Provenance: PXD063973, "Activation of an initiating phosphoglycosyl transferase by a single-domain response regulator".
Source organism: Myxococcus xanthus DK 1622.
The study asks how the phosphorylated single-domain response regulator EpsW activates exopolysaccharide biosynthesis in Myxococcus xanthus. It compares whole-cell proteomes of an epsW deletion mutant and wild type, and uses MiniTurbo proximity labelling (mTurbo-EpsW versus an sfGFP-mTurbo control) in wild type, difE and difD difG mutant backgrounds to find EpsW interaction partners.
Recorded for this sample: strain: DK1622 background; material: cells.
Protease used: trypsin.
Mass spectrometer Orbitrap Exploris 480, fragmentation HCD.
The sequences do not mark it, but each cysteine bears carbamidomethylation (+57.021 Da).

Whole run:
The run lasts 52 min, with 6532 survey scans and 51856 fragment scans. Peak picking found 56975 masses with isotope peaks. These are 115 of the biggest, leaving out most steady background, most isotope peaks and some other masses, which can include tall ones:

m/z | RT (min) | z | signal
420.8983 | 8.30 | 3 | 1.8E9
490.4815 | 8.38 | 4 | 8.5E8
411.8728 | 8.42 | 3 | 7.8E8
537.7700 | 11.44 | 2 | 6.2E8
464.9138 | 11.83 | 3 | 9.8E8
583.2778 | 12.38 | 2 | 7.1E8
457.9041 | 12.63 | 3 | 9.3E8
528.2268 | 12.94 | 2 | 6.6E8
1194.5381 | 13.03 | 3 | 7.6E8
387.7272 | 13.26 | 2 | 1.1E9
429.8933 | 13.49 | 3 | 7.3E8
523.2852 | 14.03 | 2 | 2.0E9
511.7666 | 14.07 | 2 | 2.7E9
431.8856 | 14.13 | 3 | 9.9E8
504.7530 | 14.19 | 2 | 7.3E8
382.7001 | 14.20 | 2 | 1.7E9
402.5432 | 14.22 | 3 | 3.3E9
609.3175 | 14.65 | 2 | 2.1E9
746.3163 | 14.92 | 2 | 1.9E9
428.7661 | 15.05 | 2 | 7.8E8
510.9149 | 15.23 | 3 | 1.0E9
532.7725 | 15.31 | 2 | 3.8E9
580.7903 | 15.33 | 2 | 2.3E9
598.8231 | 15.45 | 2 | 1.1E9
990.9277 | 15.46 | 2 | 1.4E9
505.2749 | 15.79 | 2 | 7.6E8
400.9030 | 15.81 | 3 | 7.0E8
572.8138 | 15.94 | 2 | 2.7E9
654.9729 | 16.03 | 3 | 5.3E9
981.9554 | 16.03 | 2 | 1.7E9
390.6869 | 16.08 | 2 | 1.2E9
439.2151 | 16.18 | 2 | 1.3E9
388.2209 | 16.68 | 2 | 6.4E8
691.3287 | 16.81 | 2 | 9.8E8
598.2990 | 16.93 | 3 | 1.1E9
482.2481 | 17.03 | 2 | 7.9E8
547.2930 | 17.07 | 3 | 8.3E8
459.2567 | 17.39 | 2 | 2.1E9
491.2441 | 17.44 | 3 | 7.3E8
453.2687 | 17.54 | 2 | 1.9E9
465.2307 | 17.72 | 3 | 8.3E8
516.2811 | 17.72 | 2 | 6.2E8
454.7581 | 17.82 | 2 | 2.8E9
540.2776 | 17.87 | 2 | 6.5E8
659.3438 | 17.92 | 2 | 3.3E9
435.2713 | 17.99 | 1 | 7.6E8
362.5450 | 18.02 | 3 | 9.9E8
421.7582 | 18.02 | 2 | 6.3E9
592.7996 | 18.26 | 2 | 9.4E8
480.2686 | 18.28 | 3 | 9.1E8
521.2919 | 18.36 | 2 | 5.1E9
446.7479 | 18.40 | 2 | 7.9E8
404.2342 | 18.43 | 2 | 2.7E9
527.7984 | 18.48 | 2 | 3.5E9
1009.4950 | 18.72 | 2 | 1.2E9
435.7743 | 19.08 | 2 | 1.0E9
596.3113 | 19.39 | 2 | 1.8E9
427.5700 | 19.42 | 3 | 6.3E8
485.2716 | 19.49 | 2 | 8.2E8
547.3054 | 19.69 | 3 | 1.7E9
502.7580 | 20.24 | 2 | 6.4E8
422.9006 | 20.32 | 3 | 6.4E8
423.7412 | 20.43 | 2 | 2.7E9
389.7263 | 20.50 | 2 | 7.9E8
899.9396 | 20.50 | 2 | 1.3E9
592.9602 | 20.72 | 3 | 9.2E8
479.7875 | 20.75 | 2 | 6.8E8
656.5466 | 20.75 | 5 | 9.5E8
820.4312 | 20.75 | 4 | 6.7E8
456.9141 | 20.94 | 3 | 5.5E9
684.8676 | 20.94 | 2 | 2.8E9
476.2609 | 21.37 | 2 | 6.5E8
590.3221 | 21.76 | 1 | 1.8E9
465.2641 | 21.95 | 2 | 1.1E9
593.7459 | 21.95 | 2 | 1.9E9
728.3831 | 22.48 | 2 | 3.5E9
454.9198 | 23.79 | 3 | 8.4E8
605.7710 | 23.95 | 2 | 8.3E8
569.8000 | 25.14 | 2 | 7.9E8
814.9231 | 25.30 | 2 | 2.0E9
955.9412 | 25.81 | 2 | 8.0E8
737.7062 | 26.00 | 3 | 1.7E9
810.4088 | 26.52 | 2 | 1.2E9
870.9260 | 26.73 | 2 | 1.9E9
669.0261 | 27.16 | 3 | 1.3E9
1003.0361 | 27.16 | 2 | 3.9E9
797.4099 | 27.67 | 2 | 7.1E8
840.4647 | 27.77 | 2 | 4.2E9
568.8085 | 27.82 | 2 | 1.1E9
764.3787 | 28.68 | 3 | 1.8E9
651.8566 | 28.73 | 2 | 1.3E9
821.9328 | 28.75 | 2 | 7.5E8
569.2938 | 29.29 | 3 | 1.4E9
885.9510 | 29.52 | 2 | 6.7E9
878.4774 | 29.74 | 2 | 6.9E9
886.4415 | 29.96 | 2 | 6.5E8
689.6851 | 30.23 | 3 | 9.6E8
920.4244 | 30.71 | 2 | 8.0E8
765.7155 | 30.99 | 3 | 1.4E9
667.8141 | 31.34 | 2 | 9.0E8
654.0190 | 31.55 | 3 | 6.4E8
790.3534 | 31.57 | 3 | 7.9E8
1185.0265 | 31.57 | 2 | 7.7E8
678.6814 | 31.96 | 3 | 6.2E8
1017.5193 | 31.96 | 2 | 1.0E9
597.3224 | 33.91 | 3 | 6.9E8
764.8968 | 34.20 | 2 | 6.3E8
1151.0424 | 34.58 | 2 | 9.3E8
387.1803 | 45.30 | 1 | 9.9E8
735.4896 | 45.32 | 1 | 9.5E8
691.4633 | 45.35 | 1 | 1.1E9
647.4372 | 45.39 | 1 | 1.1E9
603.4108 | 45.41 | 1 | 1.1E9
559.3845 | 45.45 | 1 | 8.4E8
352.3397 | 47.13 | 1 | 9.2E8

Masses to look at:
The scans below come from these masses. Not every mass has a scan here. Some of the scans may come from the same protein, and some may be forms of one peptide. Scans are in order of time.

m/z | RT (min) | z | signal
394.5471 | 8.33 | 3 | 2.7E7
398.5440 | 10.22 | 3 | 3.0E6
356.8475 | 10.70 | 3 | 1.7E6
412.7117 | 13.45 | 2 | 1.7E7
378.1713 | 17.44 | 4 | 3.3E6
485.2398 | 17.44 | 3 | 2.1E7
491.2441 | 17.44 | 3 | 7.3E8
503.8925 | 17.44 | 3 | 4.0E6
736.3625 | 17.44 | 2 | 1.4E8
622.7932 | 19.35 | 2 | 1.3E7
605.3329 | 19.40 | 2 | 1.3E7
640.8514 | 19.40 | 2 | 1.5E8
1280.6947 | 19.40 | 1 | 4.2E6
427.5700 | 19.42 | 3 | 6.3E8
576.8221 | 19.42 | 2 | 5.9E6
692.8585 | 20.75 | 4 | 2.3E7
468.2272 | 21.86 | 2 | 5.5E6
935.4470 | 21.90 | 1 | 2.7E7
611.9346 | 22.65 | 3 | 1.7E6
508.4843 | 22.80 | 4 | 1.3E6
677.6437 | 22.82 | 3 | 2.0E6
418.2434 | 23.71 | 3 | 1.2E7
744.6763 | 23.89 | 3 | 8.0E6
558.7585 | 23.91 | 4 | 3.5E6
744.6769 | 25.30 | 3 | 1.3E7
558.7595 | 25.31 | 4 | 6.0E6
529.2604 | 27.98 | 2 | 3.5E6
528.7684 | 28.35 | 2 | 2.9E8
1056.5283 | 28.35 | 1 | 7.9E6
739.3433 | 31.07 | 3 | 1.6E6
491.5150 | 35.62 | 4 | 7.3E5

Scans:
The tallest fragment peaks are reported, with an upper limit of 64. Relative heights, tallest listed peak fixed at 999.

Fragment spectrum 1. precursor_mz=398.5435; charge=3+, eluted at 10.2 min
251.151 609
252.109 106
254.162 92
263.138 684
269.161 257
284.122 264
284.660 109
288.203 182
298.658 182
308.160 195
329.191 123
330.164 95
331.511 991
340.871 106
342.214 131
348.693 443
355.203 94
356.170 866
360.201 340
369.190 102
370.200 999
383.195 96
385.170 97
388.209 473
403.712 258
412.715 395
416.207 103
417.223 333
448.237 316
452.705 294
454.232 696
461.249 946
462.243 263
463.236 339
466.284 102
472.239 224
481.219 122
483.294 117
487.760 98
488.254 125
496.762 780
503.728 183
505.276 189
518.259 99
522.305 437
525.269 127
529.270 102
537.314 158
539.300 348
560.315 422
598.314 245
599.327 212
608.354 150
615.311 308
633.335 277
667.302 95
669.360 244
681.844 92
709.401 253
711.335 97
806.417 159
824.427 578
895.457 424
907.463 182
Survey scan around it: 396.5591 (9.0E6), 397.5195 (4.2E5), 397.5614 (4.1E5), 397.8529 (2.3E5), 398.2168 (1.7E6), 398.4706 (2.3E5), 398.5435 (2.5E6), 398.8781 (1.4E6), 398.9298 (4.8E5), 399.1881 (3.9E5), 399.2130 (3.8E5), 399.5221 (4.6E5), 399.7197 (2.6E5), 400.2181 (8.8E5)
Peak annotations:
269.161 → y2
483.294 → y4
598.314 → y5
669.360 → y6
806.417 → y7
403.712 → y7^2
472.239 → y8^2
251.151 → b2
388.209 → b3
525.269 → b4
263.138 → b4^2
298.658 → b5^2
711.335 → b6
356.170 → b6^2
412.715 → b7^2
463.236 → b8^2
370.200 → b3-H2O
907.463 → b8-H2O
454.232 → b8-H2O^2
330.164 → DIT internal
Ranking: {"HLHHADITIH": "99%"}
From: Ribosome hibernation promoting factor (yfiA, Q1DDE8)

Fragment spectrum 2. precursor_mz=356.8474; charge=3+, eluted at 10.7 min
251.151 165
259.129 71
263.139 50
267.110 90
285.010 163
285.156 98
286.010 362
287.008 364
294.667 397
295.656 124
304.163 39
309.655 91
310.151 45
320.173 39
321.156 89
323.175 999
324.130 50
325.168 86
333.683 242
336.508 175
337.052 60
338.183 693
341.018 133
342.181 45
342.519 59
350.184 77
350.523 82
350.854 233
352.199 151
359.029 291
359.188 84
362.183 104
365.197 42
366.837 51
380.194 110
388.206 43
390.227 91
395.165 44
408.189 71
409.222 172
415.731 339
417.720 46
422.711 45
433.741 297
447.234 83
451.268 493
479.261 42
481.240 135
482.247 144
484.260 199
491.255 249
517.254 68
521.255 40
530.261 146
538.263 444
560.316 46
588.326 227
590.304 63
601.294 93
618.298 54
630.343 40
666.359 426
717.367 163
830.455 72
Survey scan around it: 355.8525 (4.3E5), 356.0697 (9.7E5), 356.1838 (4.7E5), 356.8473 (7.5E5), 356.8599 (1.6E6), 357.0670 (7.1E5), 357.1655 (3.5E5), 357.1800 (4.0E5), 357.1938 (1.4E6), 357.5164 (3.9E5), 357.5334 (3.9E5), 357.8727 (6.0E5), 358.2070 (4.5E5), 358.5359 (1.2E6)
Peak annotations:
409.222 → y3
538.263 → y4
666.359 → y5
333.683 → y5^2
390.227 → y6^2
433.741 → y7^2
491.255 → y8^2
325.168 → y5-NH3^2
482.247 → y8-H2O^2
Ranking: {"SDSLKEYAR": "90%", "SDSLKEAYR": "5%"}
From: Ribosome hibernation promoting factor (yfiA, Q1DDE8)

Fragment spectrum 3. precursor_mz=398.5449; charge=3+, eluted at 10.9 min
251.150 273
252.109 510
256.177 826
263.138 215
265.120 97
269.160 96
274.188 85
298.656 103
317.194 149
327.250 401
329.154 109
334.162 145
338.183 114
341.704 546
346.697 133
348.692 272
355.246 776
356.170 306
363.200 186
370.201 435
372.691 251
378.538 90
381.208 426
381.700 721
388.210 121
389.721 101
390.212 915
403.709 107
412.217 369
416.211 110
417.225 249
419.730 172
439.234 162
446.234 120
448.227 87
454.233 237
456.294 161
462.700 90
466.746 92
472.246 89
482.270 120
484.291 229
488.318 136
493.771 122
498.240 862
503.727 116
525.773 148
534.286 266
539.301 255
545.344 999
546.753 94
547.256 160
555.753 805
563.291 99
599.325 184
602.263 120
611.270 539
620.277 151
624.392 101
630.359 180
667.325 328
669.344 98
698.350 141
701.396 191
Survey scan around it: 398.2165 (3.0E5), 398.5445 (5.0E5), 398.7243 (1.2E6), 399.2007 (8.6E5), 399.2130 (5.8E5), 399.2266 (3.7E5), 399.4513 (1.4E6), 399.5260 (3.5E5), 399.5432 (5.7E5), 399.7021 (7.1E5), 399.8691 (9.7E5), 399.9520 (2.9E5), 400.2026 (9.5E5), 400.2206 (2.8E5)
Same precursor as scan 1. The peaks in common include that scan's b2, b3, b4^2, b5^2, b6^2, y2, y7^2 and y8^2.
Peak annotations:
269.160 → y2
403.709 → y7^2
472.246 → y8^2
251.150 → b2
388.210 → b3
263.138 → b4^2
298.656 → b5^2
356.170 → b6^2
370.201 → b3-H2O
454.233 → b8-H2O^2
Ranking: {"HLHHADITIH": "55%"}
From: Ribosome hibernation promoting factor (yfiA, Q1DDE8), if the peptide is right

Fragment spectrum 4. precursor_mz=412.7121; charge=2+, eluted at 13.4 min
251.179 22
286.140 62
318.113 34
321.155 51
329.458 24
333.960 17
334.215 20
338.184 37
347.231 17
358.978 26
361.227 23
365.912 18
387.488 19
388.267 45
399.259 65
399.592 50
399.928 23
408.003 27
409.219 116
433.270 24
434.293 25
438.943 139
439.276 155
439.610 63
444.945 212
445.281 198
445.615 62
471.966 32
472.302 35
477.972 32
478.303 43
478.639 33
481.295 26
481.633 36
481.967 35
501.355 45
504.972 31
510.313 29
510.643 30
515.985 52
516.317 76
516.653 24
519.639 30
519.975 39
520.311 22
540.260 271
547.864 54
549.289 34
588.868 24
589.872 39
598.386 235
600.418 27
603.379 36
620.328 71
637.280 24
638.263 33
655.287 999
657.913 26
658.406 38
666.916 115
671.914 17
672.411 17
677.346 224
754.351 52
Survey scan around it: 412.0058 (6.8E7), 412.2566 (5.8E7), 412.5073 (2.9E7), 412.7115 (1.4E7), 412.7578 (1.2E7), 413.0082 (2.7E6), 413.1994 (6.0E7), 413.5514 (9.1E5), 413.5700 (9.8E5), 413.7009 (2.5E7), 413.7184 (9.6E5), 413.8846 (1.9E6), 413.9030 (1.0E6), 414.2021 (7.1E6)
Peak annotations:
347.231 → y3
549.289 → y5
620.328 → y6
677.346 → y7
Ranking: {"FGASDSLK": "75%"}
From: Ribosome hibernation promoting factor (yfiA, Q1DDE8), if the peptide is right

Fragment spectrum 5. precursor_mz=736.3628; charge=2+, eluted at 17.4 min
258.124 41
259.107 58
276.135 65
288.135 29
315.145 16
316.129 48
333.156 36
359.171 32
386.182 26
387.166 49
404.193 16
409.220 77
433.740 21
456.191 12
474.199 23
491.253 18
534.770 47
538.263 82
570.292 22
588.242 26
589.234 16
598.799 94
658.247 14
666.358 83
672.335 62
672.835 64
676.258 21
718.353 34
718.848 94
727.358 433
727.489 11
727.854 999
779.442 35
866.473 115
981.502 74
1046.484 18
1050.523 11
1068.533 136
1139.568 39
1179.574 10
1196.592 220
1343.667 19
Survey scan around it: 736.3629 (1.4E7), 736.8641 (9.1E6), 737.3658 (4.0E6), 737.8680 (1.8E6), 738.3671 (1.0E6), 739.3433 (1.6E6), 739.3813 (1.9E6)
Against scan 2, the neutral mass is about 403.19 Da heavier. Recurring here: that scan's y3, y4, y5, y7^2 and y8^2.
Peak annotations:
409.220 → y3
538.263 → y4
666.358 → y5
779.442 → y6
866.473 → y7
433.740 → y7^2
981.502 → y8
491.253 → y8^2
1068.533 → y9
534.770 → y9^2
1139.568 → y10
570.292 → y10^2
1196.592 → y11
598.799 → y11^2
1343.667 → y12
672.335 → y12^2
276.135 → b2
333.156 → b3
404.193 → b4
1050.523 → y9-H2O
1179.574 → y11-NH3
258.124 → b2-H2O
259.107 → b2-NH3
315.145 → b3-H2O
316.129 → b3-NH3
386.182 → b4-H2O
387.166 → b4-NH3
474.199 → b5-NH3
588.242 → b6-H2O
676.258 → b7-NH3
1046.484 → b10-NH3
727.358 → p-H2O^2
727.854 → p-NH3^2
672.835 → y12^2 13C
Ranking: {"QFGASDSLKEYAR": "99%"}
From: Ribosome hibernation promoting factor (yfiA, Q1DDE8)

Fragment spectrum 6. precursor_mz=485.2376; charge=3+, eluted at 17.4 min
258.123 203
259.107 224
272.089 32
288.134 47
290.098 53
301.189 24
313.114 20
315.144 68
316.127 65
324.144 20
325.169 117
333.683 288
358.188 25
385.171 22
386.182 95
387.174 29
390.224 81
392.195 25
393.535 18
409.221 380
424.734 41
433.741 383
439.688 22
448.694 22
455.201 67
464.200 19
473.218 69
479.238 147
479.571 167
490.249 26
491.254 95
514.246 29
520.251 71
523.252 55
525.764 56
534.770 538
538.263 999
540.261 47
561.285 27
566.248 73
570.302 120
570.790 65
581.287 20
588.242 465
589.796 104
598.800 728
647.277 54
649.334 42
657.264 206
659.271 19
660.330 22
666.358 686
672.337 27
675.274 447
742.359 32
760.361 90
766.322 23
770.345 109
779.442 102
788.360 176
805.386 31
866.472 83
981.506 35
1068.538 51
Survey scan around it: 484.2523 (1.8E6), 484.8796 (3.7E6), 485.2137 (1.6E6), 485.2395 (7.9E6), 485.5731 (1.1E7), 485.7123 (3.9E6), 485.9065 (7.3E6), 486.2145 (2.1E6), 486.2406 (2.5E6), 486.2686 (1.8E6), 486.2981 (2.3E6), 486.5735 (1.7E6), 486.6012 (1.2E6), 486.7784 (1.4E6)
Peak annotations: no ion series assigned
Ranking: no reliable match

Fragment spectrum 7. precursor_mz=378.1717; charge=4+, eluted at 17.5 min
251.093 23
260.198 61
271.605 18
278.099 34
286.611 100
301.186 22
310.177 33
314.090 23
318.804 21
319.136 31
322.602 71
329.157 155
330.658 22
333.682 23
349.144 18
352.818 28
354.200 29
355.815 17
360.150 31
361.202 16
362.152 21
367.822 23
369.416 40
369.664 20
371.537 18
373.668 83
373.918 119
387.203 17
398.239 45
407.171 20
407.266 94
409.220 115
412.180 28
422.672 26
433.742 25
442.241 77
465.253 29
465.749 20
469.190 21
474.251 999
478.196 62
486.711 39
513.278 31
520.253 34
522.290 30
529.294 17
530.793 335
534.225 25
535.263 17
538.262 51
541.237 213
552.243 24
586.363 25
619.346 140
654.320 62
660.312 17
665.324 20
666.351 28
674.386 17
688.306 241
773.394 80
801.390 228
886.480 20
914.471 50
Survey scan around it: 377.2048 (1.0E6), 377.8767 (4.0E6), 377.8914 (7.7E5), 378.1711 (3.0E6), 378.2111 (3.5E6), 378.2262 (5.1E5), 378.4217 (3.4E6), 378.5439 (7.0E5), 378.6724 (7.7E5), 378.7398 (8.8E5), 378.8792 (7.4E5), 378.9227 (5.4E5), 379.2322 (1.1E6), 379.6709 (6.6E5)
Peak annotations:
409.220 → y3
538.262 → y4
666.351 → y5
333.682 → y5^2
433.742 → y7^2
412.180 → y11^3
486.711 → b9^2
520.253 → y4-H2O
478.196 → b9-NH3^2
373.668 → p-H2O^4
373.918 → p-NH3^4
Ranking: {"QFGASDSLKEYAR with a calcium ion in place of two protons (+37.947 Da) (unlocalised)": "40%"}
From: Ribosome hibernation promoting factor (yfiA, Q1DDE8), if the peptide is right

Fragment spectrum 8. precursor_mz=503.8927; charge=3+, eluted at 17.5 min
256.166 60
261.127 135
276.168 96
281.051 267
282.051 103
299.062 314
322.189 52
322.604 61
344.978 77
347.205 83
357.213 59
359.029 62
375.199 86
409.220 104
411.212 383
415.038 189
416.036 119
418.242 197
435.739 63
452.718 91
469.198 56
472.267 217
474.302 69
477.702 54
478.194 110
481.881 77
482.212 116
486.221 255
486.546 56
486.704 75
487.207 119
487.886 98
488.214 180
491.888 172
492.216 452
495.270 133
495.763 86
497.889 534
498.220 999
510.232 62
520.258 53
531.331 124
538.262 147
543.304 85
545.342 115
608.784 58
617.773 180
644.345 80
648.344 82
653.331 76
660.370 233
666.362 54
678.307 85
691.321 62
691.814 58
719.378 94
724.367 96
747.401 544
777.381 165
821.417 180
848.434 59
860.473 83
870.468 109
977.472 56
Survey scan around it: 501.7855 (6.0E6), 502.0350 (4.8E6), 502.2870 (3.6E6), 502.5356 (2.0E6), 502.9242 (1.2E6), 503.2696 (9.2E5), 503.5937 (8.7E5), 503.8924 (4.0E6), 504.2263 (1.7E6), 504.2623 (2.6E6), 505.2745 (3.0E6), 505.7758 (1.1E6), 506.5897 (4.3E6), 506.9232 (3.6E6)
Peak annotations:
409.220 → y3
538.262 → y4
666.362 → y5
510.232 → y8^2
617.773 → y11^2
486.704 → b9^2
520.258 → y4-H2O
648.344 → y5-H2O
477.702 → b9-H2O^2
478.194 → b9-NH3^2
497.889 → p-H2O^3
498.220 → p-NH3^3
Ranking: {"QFGASDSLKEYAR plus a calcium ion in place of two protons (+37.947 Da), site not determined": "40%"}
From: Ribosome hibernation promoting factor (yfiA, Q1DDE8), if the peptide is right

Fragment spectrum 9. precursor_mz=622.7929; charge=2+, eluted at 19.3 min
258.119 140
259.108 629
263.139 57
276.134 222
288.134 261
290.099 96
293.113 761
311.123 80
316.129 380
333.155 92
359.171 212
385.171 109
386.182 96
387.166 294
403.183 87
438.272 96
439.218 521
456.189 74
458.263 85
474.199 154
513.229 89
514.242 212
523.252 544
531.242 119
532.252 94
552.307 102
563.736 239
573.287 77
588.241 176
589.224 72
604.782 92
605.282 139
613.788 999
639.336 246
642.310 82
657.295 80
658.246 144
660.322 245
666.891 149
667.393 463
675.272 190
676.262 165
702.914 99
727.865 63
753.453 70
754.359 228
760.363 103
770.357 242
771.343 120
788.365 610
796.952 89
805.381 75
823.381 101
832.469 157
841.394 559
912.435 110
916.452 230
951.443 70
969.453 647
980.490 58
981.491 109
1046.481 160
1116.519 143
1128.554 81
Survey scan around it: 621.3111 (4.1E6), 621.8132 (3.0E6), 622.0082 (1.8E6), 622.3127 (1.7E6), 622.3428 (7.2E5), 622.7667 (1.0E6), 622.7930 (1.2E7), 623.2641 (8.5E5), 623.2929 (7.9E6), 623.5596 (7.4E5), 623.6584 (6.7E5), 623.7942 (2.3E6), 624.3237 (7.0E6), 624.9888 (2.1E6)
Relative to scan 5, this peptide measures about 227.14 Da lighter. Shared peaks include scan 5's b2 and b3. Moved by the same mass: that scan's y4 to 311.123 (y2 here), y5 to 439.218 (y3 here), y6 to 552.307 (y4 here), y7 to 639.336 (y5 here), y8 to 754.359 (y6 here).
Peak annotations:
311.123 → y2
439.218 → y3
552.307 → y4
639.336 → y5
754.359 → y6
841.394 → y7
912.435 → y8
969.453 → y9
1116.519 → y10
276.134 → b2
333.155 → b3
532.252 → b10^2
293.113 → y2-H2O
823.381 → y7-H2O
951.443 → y9-H2O
259.108 → b2-NH3
316.129 → b3-NH3
386.182 → b4-H2O
387.166 → b4-NH3
474.199 → b5-NH3
588.241 → b6-H2O
589.224 → b6-NH3
675.272 → b7-H2O
676.262 → b7-NH3
788.365 → b8-H2O
916.452 → b9-H2O
1046.481 → b10-NH3
523.252 → b10-H2O^2
613.788 → p-H2O^2
290.099 → SDS internal
403.183 → SDSL internal
458.263 → SLKE internal
Ranking: {"QFGASDSLKEY": "99%"}
From: Ribosome hibernation promoting factor (yfiA, Q1DDE8)

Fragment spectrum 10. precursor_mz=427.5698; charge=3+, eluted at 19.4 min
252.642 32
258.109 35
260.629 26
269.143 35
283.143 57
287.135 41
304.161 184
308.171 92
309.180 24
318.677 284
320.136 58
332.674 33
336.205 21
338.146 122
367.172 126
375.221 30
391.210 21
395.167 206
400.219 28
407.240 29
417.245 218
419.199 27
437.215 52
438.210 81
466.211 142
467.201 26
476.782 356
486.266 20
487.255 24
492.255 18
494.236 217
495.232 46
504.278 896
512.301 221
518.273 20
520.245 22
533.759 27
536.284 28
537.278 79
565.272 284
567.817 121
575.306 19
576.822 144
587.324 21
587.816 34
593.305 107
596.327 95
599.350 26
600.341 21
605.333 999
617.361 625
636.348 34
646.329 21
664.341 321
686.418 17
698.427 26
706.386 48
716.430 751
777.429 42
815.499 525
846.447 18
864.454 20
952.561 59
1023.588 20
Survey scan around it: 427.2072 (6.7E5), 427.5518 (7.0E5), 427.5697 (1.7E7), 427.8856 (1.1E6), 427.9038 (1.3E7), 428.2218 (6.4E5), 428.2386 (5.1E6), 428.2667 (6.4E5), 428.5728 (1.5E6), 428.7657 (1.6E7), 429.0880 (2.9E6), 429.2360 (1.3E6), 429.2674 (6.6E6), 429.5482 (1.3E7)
Peak annotations:
304.161 → y2
417.245 → y3
504.278 → y4
252.642 → y4^2
617.361 → y5
716.430 → y6
815.499 → y7
952.561 → y8
476.782 → y8^2
1023.588 → y9
512.301 → y9^2
576.822 → y10^2
605.333 → y11^2
258.109 → b3
565.272 → b6
283.143 → b6^2
664.341 → b7
332.674 → b7^2
777.429 → b8
864.454 → b9
287.135 → y2-NH3
400.219 → y3-NH3
486.266 → y4-H2O
487.255 → y4-NH3
599.350 → y5-H2O
567.817 → y10-H2O^2
596.327 → y11-H2O^2
646.329 → b7-H2O
846.447 → b9-H2O
537.278 → a6
636.348 → a7
308.171 → AHV internal
320.136 → EAH-H2O internal
336.205 → HVV internal
338.146 → EAH internal
395.167 → GEAH internal
407.240 → AHVV internal
437.215 → EAHV internal
Ranking: {"AGEAHVVLSLER": "99%"}
From: Ribosome hibernation promoting factor (yfiA, Q1DDE8)

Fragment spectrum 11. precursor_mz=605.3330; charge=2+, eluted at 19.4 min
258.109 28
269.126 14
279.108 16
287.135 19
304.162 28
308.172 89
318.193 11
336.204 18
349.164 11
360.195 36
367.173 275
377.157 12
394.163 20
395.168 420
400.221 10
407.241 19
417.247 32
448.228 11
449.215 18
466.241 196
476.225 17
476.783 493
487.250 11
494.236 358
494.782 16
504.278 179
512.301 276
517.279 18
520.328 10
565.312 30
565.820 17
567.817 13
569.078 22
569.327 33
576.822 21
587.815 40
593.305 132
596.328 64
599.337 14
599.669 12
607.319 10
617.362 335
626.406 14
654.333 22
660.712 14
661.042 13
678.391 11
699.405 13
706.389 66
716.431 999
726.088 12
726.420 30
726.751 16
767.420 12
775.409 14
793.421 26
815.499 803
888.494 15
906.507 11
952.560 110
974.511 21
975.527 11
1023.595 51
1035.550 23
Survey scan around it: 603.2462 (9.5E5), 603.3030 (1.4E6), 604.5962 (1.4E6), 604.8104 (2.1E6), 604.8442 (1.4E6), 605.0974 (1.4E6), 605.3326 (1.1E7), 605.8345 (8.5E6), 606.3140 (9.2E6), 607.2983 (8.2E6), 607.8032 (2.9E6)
Relative to scan 10, this peptide measures about 71.04 Da lighter. The two peak together, so the shorter may have broken off the longer in the ion source. Shared peaks include scan 10's y5, y6, y7, y8, y8^2, y9, y9^2 and y10^2. Moved by the same mass: scan 10's b6 to 494.236 (b5 here), b7 to 593.305 (b6 here), b8 to 706.389 (b7 here), b9 to 793.421 (b8 here).
Peak annotations:
304.162 → y2
417.247 → y3
504.278 → y4
617.362 → y5
716.431 → y6
815.499 → y7
952.560 → y8
476.783 → y8^2
1023.595 → y9
512.301 → y9^2
576.822 → y10^2
258.109 → b3
395.168 → b4
494.236 → b5
593.305 → b6
706.389 → b7
793.421 → b8
906.507 → b9
1035.550 → b10
287.135 → y2-NH3
400.221 → y3-NH3
487.250 → y4-NH3
699.405 → y6-NH3
567.817 → y10-H2O^2
377.157 → b4-H2O
476.225 → b5-H2O
775.409 → b8-H2O
888.494 → b9-H2O
367.173 → a4
466.241 → a5
565.312 → a6
678.391 → a7
596.328 → p-H2O^2
308.172 → AHV internal
336.204 → HVV internal
407.241 → AHVV internal
Ranking: {"GEAHVVLSLER": "99%"}
From: Ribosome hibernation promoting factor (yfiA, Q1DDE8)

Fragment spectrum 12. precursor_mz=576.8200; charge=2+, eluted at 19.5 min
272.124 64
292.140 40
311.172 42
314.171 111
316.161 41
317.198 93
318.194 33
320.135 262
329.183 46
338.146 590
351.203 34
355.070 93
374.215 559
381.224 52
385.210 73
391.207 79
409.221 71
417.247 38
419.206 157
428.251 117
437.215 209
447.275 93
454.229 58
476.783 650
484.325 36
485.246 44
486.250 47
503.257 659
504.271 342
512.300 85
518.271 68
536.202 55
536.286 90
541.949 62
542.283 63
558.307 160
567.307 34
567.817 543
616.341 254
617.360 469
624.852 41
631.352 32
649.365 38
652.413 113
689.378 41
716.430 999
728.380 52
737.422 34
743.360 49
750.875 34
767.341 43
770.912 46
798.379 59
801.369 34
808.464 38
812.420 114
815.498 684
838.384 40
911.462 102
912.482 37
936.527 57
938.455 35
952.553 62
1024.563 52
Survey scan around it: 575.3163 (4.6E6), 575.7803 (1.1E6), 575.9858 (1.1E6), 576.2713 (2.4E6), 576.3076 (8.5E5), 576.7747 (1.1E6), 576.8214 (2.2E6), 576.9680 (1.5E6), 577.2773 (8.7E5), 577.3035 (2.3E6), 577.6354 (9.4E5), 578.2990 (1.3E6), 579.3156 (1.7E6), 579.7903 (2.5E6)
Compared with scan 11, this peptide measures about 57.03 Da lighter. The two peak together, so the shorter may have broken off the longer in the ion source. The peaks in common include scan 11's y3, y4, y5, y6, y7, y8, y8^2 and y9^2. Shifted by that mass: that scan's b4 to 338.146 (b3 here), b5 to 437.215 (b4 here), b6 to 536.286 (b5 here), b7 to 649.365 (b6 here).
Peak annotations:
417.247 → y3
504.271 → y4
617.360 → y5
716.430 → y6
815.498 → y7
952.553 → y8
476.783 → y8^2
512.300 → y9^2
338.146 → b3
437.215 → b4
536.286 → b5
649.365 → b6
320.135 → b3-H2O
419.206 → b4-H2O
518.271 → b5-H2O
631.352 → b6-H2O
409.221 → a4
567.817 → p-H2O^2
Ranking: {"EAHVVLSLER": "99%"}
From: Ribosome hibernation promoting factor (yfiA, Q1DDE8)

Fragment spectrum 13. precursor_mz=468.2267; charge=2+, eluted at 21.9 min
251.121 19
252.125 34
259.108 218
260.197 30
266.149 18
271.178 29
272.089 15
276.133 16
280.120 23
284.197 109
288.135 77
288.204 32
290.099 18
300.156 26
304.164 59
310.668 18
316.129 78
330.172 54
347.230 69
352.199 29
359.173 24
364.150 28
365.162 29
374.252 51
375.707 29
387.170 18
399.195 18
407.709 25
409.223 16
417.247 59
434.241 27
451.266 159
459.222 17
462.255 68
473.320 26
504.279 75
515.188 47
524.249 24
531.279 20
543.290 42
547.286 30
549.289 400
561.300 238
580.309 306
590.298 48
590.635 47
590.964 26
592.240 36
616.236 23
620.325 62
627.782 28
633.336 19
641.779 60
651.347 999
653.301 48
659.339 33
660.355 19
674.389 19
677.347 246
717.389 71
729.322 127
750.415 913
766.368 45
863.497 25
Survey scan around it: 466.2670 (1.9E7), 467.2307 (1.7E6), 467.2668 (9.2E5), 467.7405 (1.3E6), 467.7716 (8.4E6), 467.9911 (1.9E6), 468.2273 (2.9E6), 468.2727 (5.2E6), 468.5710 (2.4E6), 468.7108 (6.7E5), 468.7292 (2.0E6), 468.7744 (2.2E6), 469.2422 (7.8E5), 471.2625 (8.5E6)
Peak annotations:
260.197 → y2
347.230 → y3
462.255 → y4
549.289 → y5
620.325 → y6
310.668 → y6^2
677.347 → y7
259.108 → b2
316.129 → b3
387.170 → b4
531.279 → y5-H2O
659.339 → y7-H2O
330.172 → y7-H2O^2
288.135 → a3
359.173 → a4
459.222 → p-H2O^2
272.089 → SDS-H2O internal
276.133 → FGA internal
290.099 → SDS internal
Ranking: {"[-17.0265]-QFGASDSLK": "99%"}
From: Ribosome hibernation promoting factor (yfiA, Q1DDE8)
Probable second peptide in the scan: ALVAEYIR/2 at m/z 467.77, with b3 284.197, y2 288.204, y3 451.266, y4 580.309, y5 651.347, y6 750.415, y7 863.497

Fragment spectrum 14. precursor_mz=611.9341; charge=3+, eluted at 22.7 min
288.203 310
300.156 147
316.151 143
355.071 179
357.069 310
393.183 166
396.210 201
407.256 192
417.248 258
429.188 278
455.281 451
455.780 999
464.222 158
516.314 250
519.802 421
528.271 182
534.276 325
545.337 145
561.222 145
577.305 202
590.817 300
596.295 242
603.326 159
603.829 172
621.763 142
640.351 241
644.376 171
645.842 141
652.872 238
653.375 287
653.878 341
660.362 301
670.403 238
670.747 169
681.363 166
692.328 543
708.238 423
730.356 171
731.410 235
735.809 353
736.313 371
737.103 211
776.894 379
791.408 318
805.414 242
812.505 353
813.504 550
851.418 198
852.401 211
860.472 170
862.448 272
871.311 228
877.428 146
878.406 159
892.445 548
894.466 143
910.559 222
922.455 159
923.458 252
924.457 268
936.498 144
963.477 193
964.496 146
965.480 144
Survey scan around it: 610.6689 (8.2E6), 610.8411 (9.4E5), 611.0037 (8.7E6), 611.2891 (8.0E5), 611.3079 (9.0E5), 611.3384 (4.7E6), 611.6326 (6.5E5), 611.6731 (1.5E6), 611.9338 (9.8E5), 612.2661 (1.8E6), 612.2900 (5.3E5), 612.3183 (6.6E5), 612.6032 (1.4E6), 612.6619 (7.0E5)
Peak annotations:
393.183 → y3
464.222 → y4
577.305 → y5
692.328 → y6
805.414 → y7
892.445 → y8
963.477 → y9
561.222 → b5
708.238 → b6
871.311 → b7
Ranking: {"DKSDDM[+15.9949]YASIDLAMDK": "99%"}
From: Ribosome hibernation promoting factor (yfiA, Q1DDE8)

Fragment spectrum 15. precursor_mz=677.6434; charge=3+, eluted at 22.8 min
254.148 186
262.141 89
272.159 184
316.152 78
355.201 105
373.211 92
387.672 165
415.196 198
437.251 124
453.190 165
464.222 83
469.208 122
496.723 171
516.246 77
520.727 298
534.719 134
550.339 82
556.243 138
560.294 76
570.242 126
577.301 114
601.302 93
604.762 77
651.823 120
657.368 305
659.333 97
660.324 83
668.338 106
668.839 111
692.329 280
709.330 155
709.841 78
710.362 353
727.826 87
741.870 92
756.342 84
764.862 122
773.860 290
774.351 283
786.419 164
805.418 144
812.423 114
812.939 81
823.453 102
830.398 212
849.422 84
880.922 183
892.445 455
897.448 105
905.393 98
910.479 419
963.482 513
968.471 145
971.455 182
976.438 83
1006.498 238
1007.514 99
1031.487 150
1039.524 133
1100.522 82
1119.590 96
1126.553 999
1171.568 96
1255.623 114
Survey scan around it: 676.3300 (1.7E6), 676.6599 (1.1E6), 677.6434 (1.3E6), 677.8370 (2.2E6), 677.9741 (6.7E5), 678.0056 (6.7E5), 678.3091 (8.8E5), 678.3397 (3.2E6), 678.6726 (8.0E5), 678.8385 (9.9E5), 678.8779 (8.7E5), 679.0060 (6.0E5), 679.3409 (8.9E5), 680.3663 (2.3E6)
Relative to scan 14, the neutral mass is about 197.13 Da heavier. The peaks in common include that scan's y4, y5, y6, y7, y8 and y9.
Peak annotations:
262.141 → y2
464.222 → y4
577.301 → y5
692.329 → y6
805.418 → y7
892.445 → y8
963.482 → y9
1126.553 → y10
774.351 → b7
387.672 → b7^2
905.393 → b8
453.190 → b8^2
534.719 → b9^2
570.242 → b10^2
727.826 → b13^2
756.342 → b7-H2O
604.762 → b11-H2O^2
254.148 → ASI-H2O internal
272.159 → ASI internal
316.152 → SID internal
Ranking: {"GRDKSDDMYASIDLAMDK": "99%"}
From: Ribosome hibernation promoting factor (yfiA, Q1DDE8)

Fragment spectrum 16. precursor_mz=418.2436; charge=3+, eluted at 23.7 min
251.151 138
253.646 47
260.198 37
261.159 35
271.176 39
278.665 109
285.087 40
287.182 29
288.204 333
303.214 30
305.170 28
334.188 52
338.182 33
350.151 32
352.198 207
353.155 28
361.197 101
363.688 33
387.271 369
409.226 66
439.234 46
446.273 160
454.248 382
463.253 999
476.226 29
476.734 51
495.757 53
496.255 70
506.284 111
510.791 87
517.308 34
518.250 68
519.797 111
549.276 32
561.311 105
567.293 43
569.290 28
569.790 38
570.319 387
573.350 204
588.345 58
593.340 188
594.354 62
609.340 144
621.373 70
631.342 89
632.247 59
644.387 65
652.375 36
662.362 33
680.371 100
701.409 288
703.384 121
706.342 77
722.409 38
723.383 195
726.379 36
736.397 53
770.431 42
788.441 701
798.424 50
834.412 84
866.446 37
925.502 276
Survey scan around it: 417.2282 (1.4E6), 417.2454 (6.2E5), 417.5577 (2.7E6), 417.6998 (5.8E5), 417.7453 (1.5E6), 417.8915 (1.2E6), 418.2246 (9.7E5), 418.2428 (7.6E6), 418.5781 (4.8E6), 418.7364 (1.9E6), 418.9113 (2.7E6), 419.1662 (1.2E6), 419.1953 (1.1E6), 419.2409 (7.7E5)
Peak annotations:
288.204 → y2
387.271 → y3
573.350 → y4
287.182 → y4^2
644.387 → y5
701.409 → y6
788.441 → y7
925.502 → y8
463.253 → y8^2
519.797 → y9^2
570.319 → y10^2
609.340 → b6
305.170 → b6^2
680.371 → b7
866.446 → b8
271.176 → y2-NH3
278.665 → y4-NH3^2
770.431 → y7-H2O
454.248 → y8-H2O^2
510.791 → y9-H2O^2
561.311 → y10-H2O^2
662.362 → b7-H2O
652.375 → a7
251.151 → IH internal
334.188 → TIH-H2O internal
338.182 → IHS internal
352.198 → TIH internal
353.155 → HSGA internal
Ranking: {"ITIHSGAWVLR": "99%"}
From: Ribosome hibernation promoting factor (yfiA, Q1DDE8)

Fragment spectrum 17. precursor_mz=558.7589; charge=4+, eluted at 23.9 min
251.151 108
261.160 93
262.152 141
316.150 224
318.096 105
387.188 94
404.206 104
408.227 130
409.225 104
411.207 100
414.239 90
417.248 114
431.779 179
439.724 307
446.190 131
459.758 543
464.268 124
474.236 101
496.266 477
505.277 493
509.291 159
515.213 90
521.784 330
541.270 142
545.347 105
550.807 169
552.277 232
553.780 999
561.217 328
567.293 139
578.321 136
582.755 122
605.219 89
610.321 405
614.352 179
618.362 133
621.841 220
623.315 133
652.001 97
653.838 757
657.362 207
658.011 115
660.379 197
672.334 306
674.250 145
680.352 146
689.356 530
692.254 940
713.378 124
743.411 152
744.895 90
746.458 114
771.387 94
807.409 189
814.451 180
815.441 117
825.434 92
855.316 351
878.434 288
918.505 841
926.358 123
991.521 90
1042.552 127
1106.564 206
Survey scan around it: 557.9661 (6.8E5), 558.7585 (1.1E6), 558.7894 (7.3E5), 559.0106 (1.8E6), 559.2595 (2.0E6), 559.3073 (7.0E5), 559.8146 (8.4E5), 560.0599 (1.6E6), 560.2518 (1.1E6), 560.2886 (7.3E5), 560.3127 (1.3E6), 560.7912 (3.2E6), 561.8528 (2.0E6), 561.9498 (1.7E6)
Peak annotations:
417.248 → y3
545.347 → y4
660.379 → y5
807.409 → y6
404.206 → y6^2
878.434 → y7
439.724 → y7^2
991.521 → y8
496.266 → y8^2
1106.564 → y9
553.780 → y9^2
610.321 → y10^2
653.838 → y11^2
689.356 → y12^2
446.190 → b4
561.217 → b5
692.254 → b6
855.316 → b7
926.358 → b8
464.268 → y8-CH4SO^2
1042.552 → y9-CH4SO
521.784 → y9-CH4SO^2
578.321 → y10-CH4SO^2
621.841 → y11-CH4SO^2
657.362 → y12-CH4SO^2
680.352 → y12-H2O^2
674.250 → b6-H2O
316.150 → SID internal
318.096 → SDD internal
387.188 → ASID internal
Ranking: {"DKSDDMYASIDLAM[+15.9949]DKIER": "99%"}
From: Ribosome hibernation promoting factor (yfiA, Q1DDE8)

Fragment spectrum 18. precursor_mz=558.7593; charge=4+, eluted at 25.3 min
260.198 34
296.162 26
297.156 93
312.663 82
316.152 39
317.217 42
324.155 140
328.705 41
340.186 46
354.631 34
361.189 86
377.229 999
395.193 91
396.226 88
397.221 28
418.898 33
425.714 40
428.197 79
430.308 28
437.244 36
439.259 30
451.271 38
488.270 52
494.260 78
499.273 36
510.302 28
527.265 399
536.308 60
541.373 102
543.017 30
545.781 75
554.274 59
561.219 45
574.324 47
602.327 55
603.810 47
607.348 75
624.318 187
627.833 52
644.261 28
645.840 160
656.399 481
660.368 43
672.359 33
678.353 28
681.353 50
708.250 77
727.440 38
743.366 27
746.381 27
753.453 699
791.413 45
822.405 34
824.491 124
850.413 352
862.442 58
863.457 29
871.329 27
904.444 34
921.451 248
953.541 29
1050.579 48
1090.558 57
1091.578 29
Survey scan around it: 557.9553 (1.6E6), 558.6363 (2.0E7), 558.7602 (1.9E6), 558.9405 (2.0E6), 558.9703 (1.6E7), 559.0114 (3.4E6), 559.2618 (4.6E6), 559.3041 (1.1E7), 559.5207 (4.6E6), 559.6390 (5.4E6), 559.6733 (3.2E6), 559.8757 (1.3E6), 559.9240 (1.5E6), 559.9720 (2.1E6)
Compared with scan 14, the neutral mass is about 398.23 Da heavier. Shared peaks include that scan's b5, b6 and b7. Moved by the same mass: scan 14's y3 to 791.413 (y6 here), y4 to 862.442 (y7 here), y6 to 1090.558 (y9 here).
Peak annotations:
660.368 → y5
791.413 → y6
862.442 → y7
488.270 → y8^2
1090.558 → y9
545.781 → y9^2
602.327 → y10^2
645.840 → y11^2
681.353 → y12^2
561.219 → b5
708.250 → b6
354.631 → b6^2
871.329 → b7
672.359 → y12-H2O^2
Ranking: {"DKSDDM[+15.9949]YASIDLAMDKIER": "90%"}
From: Ribosome hibernation promoting factor (yfiA, Q1DDE8)
Probable second peptide in the scan: VPAQMPPEAPPELVAK/3 at m/z 558.64, with y3 317.217, b4 396.226, b5 527.265, b6 624.318, y6 656.399, y7 753.453, y8 824.491, b8 850.413, b9 921.451, y10 1050.579

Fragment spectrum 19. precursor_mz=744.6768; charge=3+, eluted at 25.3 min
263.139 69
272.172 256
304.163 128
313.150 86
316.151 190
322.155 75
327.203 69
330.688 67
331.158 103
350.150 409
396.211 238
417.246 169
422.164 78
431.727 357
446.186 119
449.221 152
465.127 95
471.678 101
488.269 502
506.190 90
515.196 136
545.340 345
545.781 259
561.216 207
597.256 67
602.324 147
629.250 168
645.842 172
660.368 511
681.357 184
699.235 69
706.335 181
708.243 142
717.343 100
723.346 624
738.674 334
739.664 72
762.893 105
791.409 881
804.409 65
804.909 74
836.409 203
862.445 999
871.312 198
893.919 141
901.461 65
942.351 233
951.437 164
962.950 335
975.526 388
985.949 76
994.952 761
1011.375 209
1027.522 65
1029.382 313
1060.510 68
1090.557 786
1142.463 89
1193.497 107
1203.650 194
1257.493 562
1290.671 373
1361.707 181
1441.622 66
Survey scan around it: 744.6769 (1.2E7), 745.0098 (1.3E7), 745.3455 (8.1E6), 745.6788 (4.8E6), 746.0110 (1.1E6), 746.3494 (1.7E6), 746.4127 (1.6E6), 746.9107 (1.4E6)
Same neutral mass as scan 18, in a different charge state and at about the same time. Recurring here: that scan's y6, y7, y8^2, y9, y9^2, y10^2, y11^2 and y12^2.
Peak annotations:
304.163 → y2
417.246 → y3
545.340 → y4
660.368 → y5
330.688 → y5^2
791.409 → y6
396.211 → y6^2
862.445 → y7
431.727 → y7^2
975.526 → y8
488.269 → y8^2
1090.557 → y9
545.781 → y9^2
1203.650 → y10
602.324 → y10^2
1290.671 → y11
645.842 → y11^2
1361.707 → y12
681.357 → y12^2
762.893 → y13^2
836.409 → y14^2
893.919 → y15^2
951.437 → y16^2
994.952 → y17^2
706.335 → y18^3
331.158 → b3
446.186 → b4
561.216 → b5
708.243 → b6
871.312 → b7
942.351 → b8
471.678 → b8^2
1029.382 → b9
515.196 → b9^2
1142.463 → b10
1257.493 → b11
629.250 → b11^2
1441.622 → b13
804.409 → y14-CH4SO^2
962.950 → y17-CH4SO^2
985.949 → y17-H2O^2
313.150 → b3-H2O
1011.375 → b9-H2O
506.190 → b9-H2O^2
1193.497 → b11-CH4SO
723.346 → p-CH4SO^3
738.674 → p-H2O^3
316.151 → SID internal
465.127 → SDDM[+15.9949] internal
804.909 → y14-CH4SO^2 13C
Ranking: {"DKSDDM[+15.9949]YASIDLAMDKIER": "99%"}
From: Ribosome hibernation promoting factor (yfiA, Q1DDE8)

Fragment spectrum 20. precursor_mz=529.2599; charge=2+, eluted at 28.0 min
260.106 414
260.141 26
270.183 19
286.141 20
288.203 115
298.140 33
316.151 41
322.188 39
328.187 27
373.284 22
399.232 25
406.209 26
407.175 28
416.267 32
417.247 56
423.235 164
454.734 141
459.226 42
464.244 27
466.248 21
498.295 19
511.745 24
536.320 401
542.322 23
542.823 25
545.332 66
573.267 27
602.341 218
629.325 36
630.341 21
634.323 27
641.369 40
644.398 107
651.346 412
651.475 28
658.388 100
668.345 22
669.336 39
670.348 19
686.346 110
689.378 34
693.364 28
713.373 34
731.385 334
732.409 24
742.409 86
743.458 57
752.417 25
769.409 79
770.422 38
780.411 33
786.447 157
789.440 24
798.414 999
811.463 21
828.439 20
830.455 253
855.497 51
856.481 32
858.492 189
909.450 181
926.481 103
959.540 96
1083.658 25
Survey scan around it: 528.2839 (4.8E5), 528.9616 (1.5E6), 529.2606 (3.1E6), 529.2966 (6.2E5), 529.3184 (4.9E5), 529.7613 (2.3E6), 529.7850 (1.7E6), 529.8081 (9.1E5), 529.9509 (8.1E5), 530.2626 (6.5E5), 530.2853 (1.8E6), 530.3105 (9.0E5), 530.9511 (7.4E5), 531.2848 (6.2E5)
Peak annotations:
322.188 → y2
423.235 → y3
536.320 → y4
651.346 → y5
798.414 → y6
926.481 → y7
260.106 → b2
407.175 → b3
406.209 → y3-NH3
634.323 → y5-NH3
780.411 → y6-H2O
909.450 → y7-NH3
454.734 → y7-H2O^2
Ranking: {"MQFN[+0.9840]ITFR": "99%"}
From: Ribosome hibernation promoting factor (yfiA, Q1DDE8)

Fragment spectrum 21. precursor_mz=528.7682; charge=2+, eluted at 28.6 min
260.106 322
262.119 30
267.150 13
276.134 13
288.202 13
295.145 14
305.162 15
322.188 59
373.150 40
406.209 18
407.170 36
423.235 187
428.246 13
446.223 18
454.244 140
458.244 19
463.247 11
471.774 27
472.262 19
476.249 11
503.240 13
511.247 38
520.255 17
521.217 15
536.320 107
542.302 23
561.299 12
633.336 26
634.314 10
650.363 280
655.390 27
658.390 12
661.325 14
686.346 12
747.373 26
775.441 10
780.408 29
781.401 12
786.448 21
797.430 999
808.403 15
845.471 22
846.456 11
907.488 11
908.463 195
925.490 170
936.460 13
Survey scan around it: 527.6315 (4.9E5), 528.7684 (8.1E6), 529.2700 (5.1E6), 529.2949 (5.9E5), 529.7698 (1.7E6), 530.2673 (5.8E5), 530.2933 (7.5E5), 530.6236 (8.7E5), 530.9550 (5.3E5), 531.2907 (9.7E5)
Compared with scan 20, the neutral mass is about 0.98 Da lighter. Recurring here: scan 20's b2, y2, y3 and y4. Moved by the same mass: that scan's y5 to 650.363, y6 to 797.430, y7 to 925.490.
Peak annotations:
322.188 → y2
423.235 → y3
536.320 → y4
650.363 → y5
797.430 → y6
925.490 → y7
463.247 → y7^2
260.106 → b2
521.217 → b4
305.162 → y2-NH3
406.209 → y3-NH3
633.336 → y5-NH3
780.408 → y6-NH3
907.488 → y7-H2O
908.463 → y7-NH3
454.244 → y7-H2O^2
520.255 → p-NH3^2
262.119 → FN internal
276.134 → QF internal
476.249 → FNIT internal
Ranking: {"MQFNITFR": "99%"}
From: Ribosome hibernation promoting factor (yfiA, Q1DDE8)

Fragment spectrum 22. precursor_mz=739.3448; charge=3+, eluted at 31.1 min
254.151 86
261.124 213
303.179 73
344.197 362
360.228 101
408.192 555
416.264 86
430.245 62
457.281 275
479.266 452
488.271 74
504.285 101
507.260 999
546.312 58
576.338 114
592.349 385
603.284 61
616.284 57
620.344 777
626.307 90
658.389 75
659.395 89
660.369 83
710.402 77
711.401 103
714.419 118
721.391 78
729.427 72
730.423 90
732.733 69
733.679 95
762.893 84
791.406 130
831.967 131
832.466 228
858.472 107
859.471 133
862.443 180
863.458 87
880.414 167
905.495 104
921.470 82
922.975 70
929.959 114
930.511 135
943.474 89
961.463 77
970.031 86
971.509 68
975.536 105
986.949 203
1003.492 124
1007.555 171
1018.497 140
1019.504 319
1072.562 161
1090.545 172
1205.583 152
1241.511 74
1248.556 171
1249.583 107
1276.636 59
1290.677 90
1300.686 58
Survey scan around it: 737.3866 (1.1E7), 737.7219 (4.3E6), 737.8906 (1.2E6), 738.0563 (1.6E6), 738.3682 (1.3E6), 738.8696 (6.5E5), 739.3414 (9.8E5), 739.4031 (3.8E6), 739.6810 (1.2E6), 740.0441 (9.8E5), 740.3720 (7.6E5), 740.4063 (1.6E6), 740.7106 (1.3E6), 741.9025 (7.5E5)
Relative to scan 17, the neutral mass is about 15.99 Da lighter. The peaks in common include that scan's y5. Shifted by that mass, divided by the ion's charge: that scan's y6 to 791.406, y7 to 862.443, y8 to 975.536, y8^2 to 488.271.
Peak annotations:
660.369 → y5
791.406 → y6
862.443 → y7
975.536 → y8
488.271 → y8^2
1090.545 → y9
1290.677 → y11
762.893 → y13^2
986.949 → y17^2
1241.511 → b11
479.266 → y8-H2O^2
1072.562 → y9-H2O
733.679 → p-NH3^3
Ranking: {"DKSDDMYASIDLAMDKIER": "90%"}
From: Ribosome hibernation promoting factor (yfiA, Q1DDE8)
Probable second peptide in the scan: LSAWCEALELGAR/2 at m/z 738.37, with y3 303.179, y4 416.264, y6 658.389, y7 729.427, y8 858.472, y9 1018.497

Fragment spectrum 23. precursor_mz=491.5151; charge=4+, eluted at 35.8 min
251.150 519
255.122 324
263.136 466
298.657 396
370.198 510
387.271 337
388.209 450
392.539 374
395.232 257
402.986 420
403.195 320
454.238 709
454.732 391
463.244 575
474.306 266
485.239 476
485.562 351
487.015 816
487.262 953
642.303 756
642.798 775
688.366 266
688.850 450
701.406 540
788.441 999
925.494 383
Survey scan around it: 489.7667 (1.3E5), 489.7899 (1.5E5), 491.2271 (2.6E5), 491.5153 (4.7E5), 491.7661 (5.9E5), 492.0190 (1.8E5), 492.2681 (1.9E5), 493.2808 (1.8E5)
Relative to scan 16, this peptide measures about 710.32 Da heavier. The peaks in common include scan 16's y3, y6, y7 and y8.
Peak annotations:
387.271 → y3
701.406 → y6
788.441 → y7
925.494 → y8
251.150 → b2
388.209 → b3
263.136 → b4^2
298.657 → b5^2
392.539 → b10^3
454.732 → y8-NH3^2
370.198 → b3-H2O
454.238 → b8-H2O^2
487.015 → p-H2O^4
487.262 → p-NH3^4
Ranking: {"HLHHADITIHSGAWVLR": "99%"}
From: Ribosome hibernation promoting factor (yfiA, Q1DDE8)

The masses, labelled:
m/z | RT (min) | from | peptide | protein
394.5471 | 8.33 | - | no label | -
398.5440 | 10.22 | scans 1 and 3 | HLHHADITIH | yfiA
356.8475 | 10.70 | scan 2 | SDSLKEYAR | yfiA
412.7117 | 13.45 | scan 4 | FGASDSLK (uncertain) | yfiA, if the peptide is right
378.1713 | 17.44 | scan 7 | QFGASDSLKEYAR plus a calcium ion in place of two protons (+37.947 Da), site not determined (only a guess) | yfiA, if the peptide is right
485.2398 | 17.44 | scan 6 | no label | -
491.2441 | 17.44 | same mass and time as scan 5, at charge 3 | QFGASDSLKEYAR | yfiA
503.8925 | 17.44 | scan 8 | QFGASDSLKEYAR + a calcium ion in place of two protons (+37.947 Da) (site open) (only a guess) | yfiA, if the peptide is right
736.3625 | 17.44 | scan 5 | QFGASDSLKEYAR | yfiA
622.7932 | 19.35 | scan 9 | QFGASDSLKEY | yfiA
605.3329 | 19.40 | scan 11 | GEAHVVLSLER | yfiA
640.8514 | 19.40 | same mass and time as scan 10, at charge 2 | AGEAHVVLSLER | yfiA
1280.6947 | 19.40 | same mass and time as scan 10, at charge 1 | AGEAHVVLSLER | yfiA
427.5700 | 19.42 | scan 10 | AGEAHVVLSLER | yfiA
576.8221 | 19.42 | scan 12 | EAHVVLSLER | yfiA
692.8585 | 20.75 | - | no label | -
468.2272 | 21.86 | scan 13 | [-17.0265]-QFGASDSLK | yfiA
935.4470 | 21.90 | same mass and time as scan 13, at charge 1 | [-17.0265]-QFGASDSLK | yfiA
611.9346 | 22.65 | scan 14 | DKSDDM[+15.9949]YASIDLAMDK | yfiA
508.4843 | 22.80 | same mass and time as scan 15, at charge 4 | GRDKSDDMYASIDLAMDK | yfiA
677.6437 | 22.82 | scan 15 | GRDKSDDMYASIDLAMDK | yfiA
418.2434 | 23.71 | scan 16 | ITIHSGAWVLR | yfiA
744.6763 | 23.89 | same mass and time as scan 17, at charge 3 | DKSDDMYASIDLAM[+15.9949]DKIER | yfiA
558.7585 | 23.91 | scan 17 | DKSDDMYASIDLAM[+15.9949]DKIER | yfiA
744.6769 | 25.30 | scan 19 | DKSDDM[+15.9949]YASIDLAMDKIER | yfiA
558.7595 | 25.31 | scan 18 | DKSDDM[+15.9949]YASIDLAMDKIER | yfiA
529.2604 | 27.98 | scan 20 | MQFN[+0.9840]ITFR | yfiA
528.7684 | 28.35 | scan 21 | MQFNITFR | yfiA
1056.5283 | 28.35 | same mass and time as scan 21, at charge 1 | MQFNITFR | yfiA
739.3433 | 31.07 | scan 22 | DKSDDMYASIDLAMDKIER | yfiA
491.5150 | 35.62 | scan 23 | HLHHADITIHSGAWVLR | yfiA

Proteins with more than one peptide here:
- Scans 1, 2, 5, 9, 10, 11, 12, 13, 14, 15, 16, 17, 18, 19, 20, 21, 22 and 23: 14 peptides of Ribosome hibernation promoting factor (yfiA, Q1DDE8). These scans cover residues 1-21 and 34-83 of its 221 residues. Scans 3, 4, 7 and 8 may belong here too.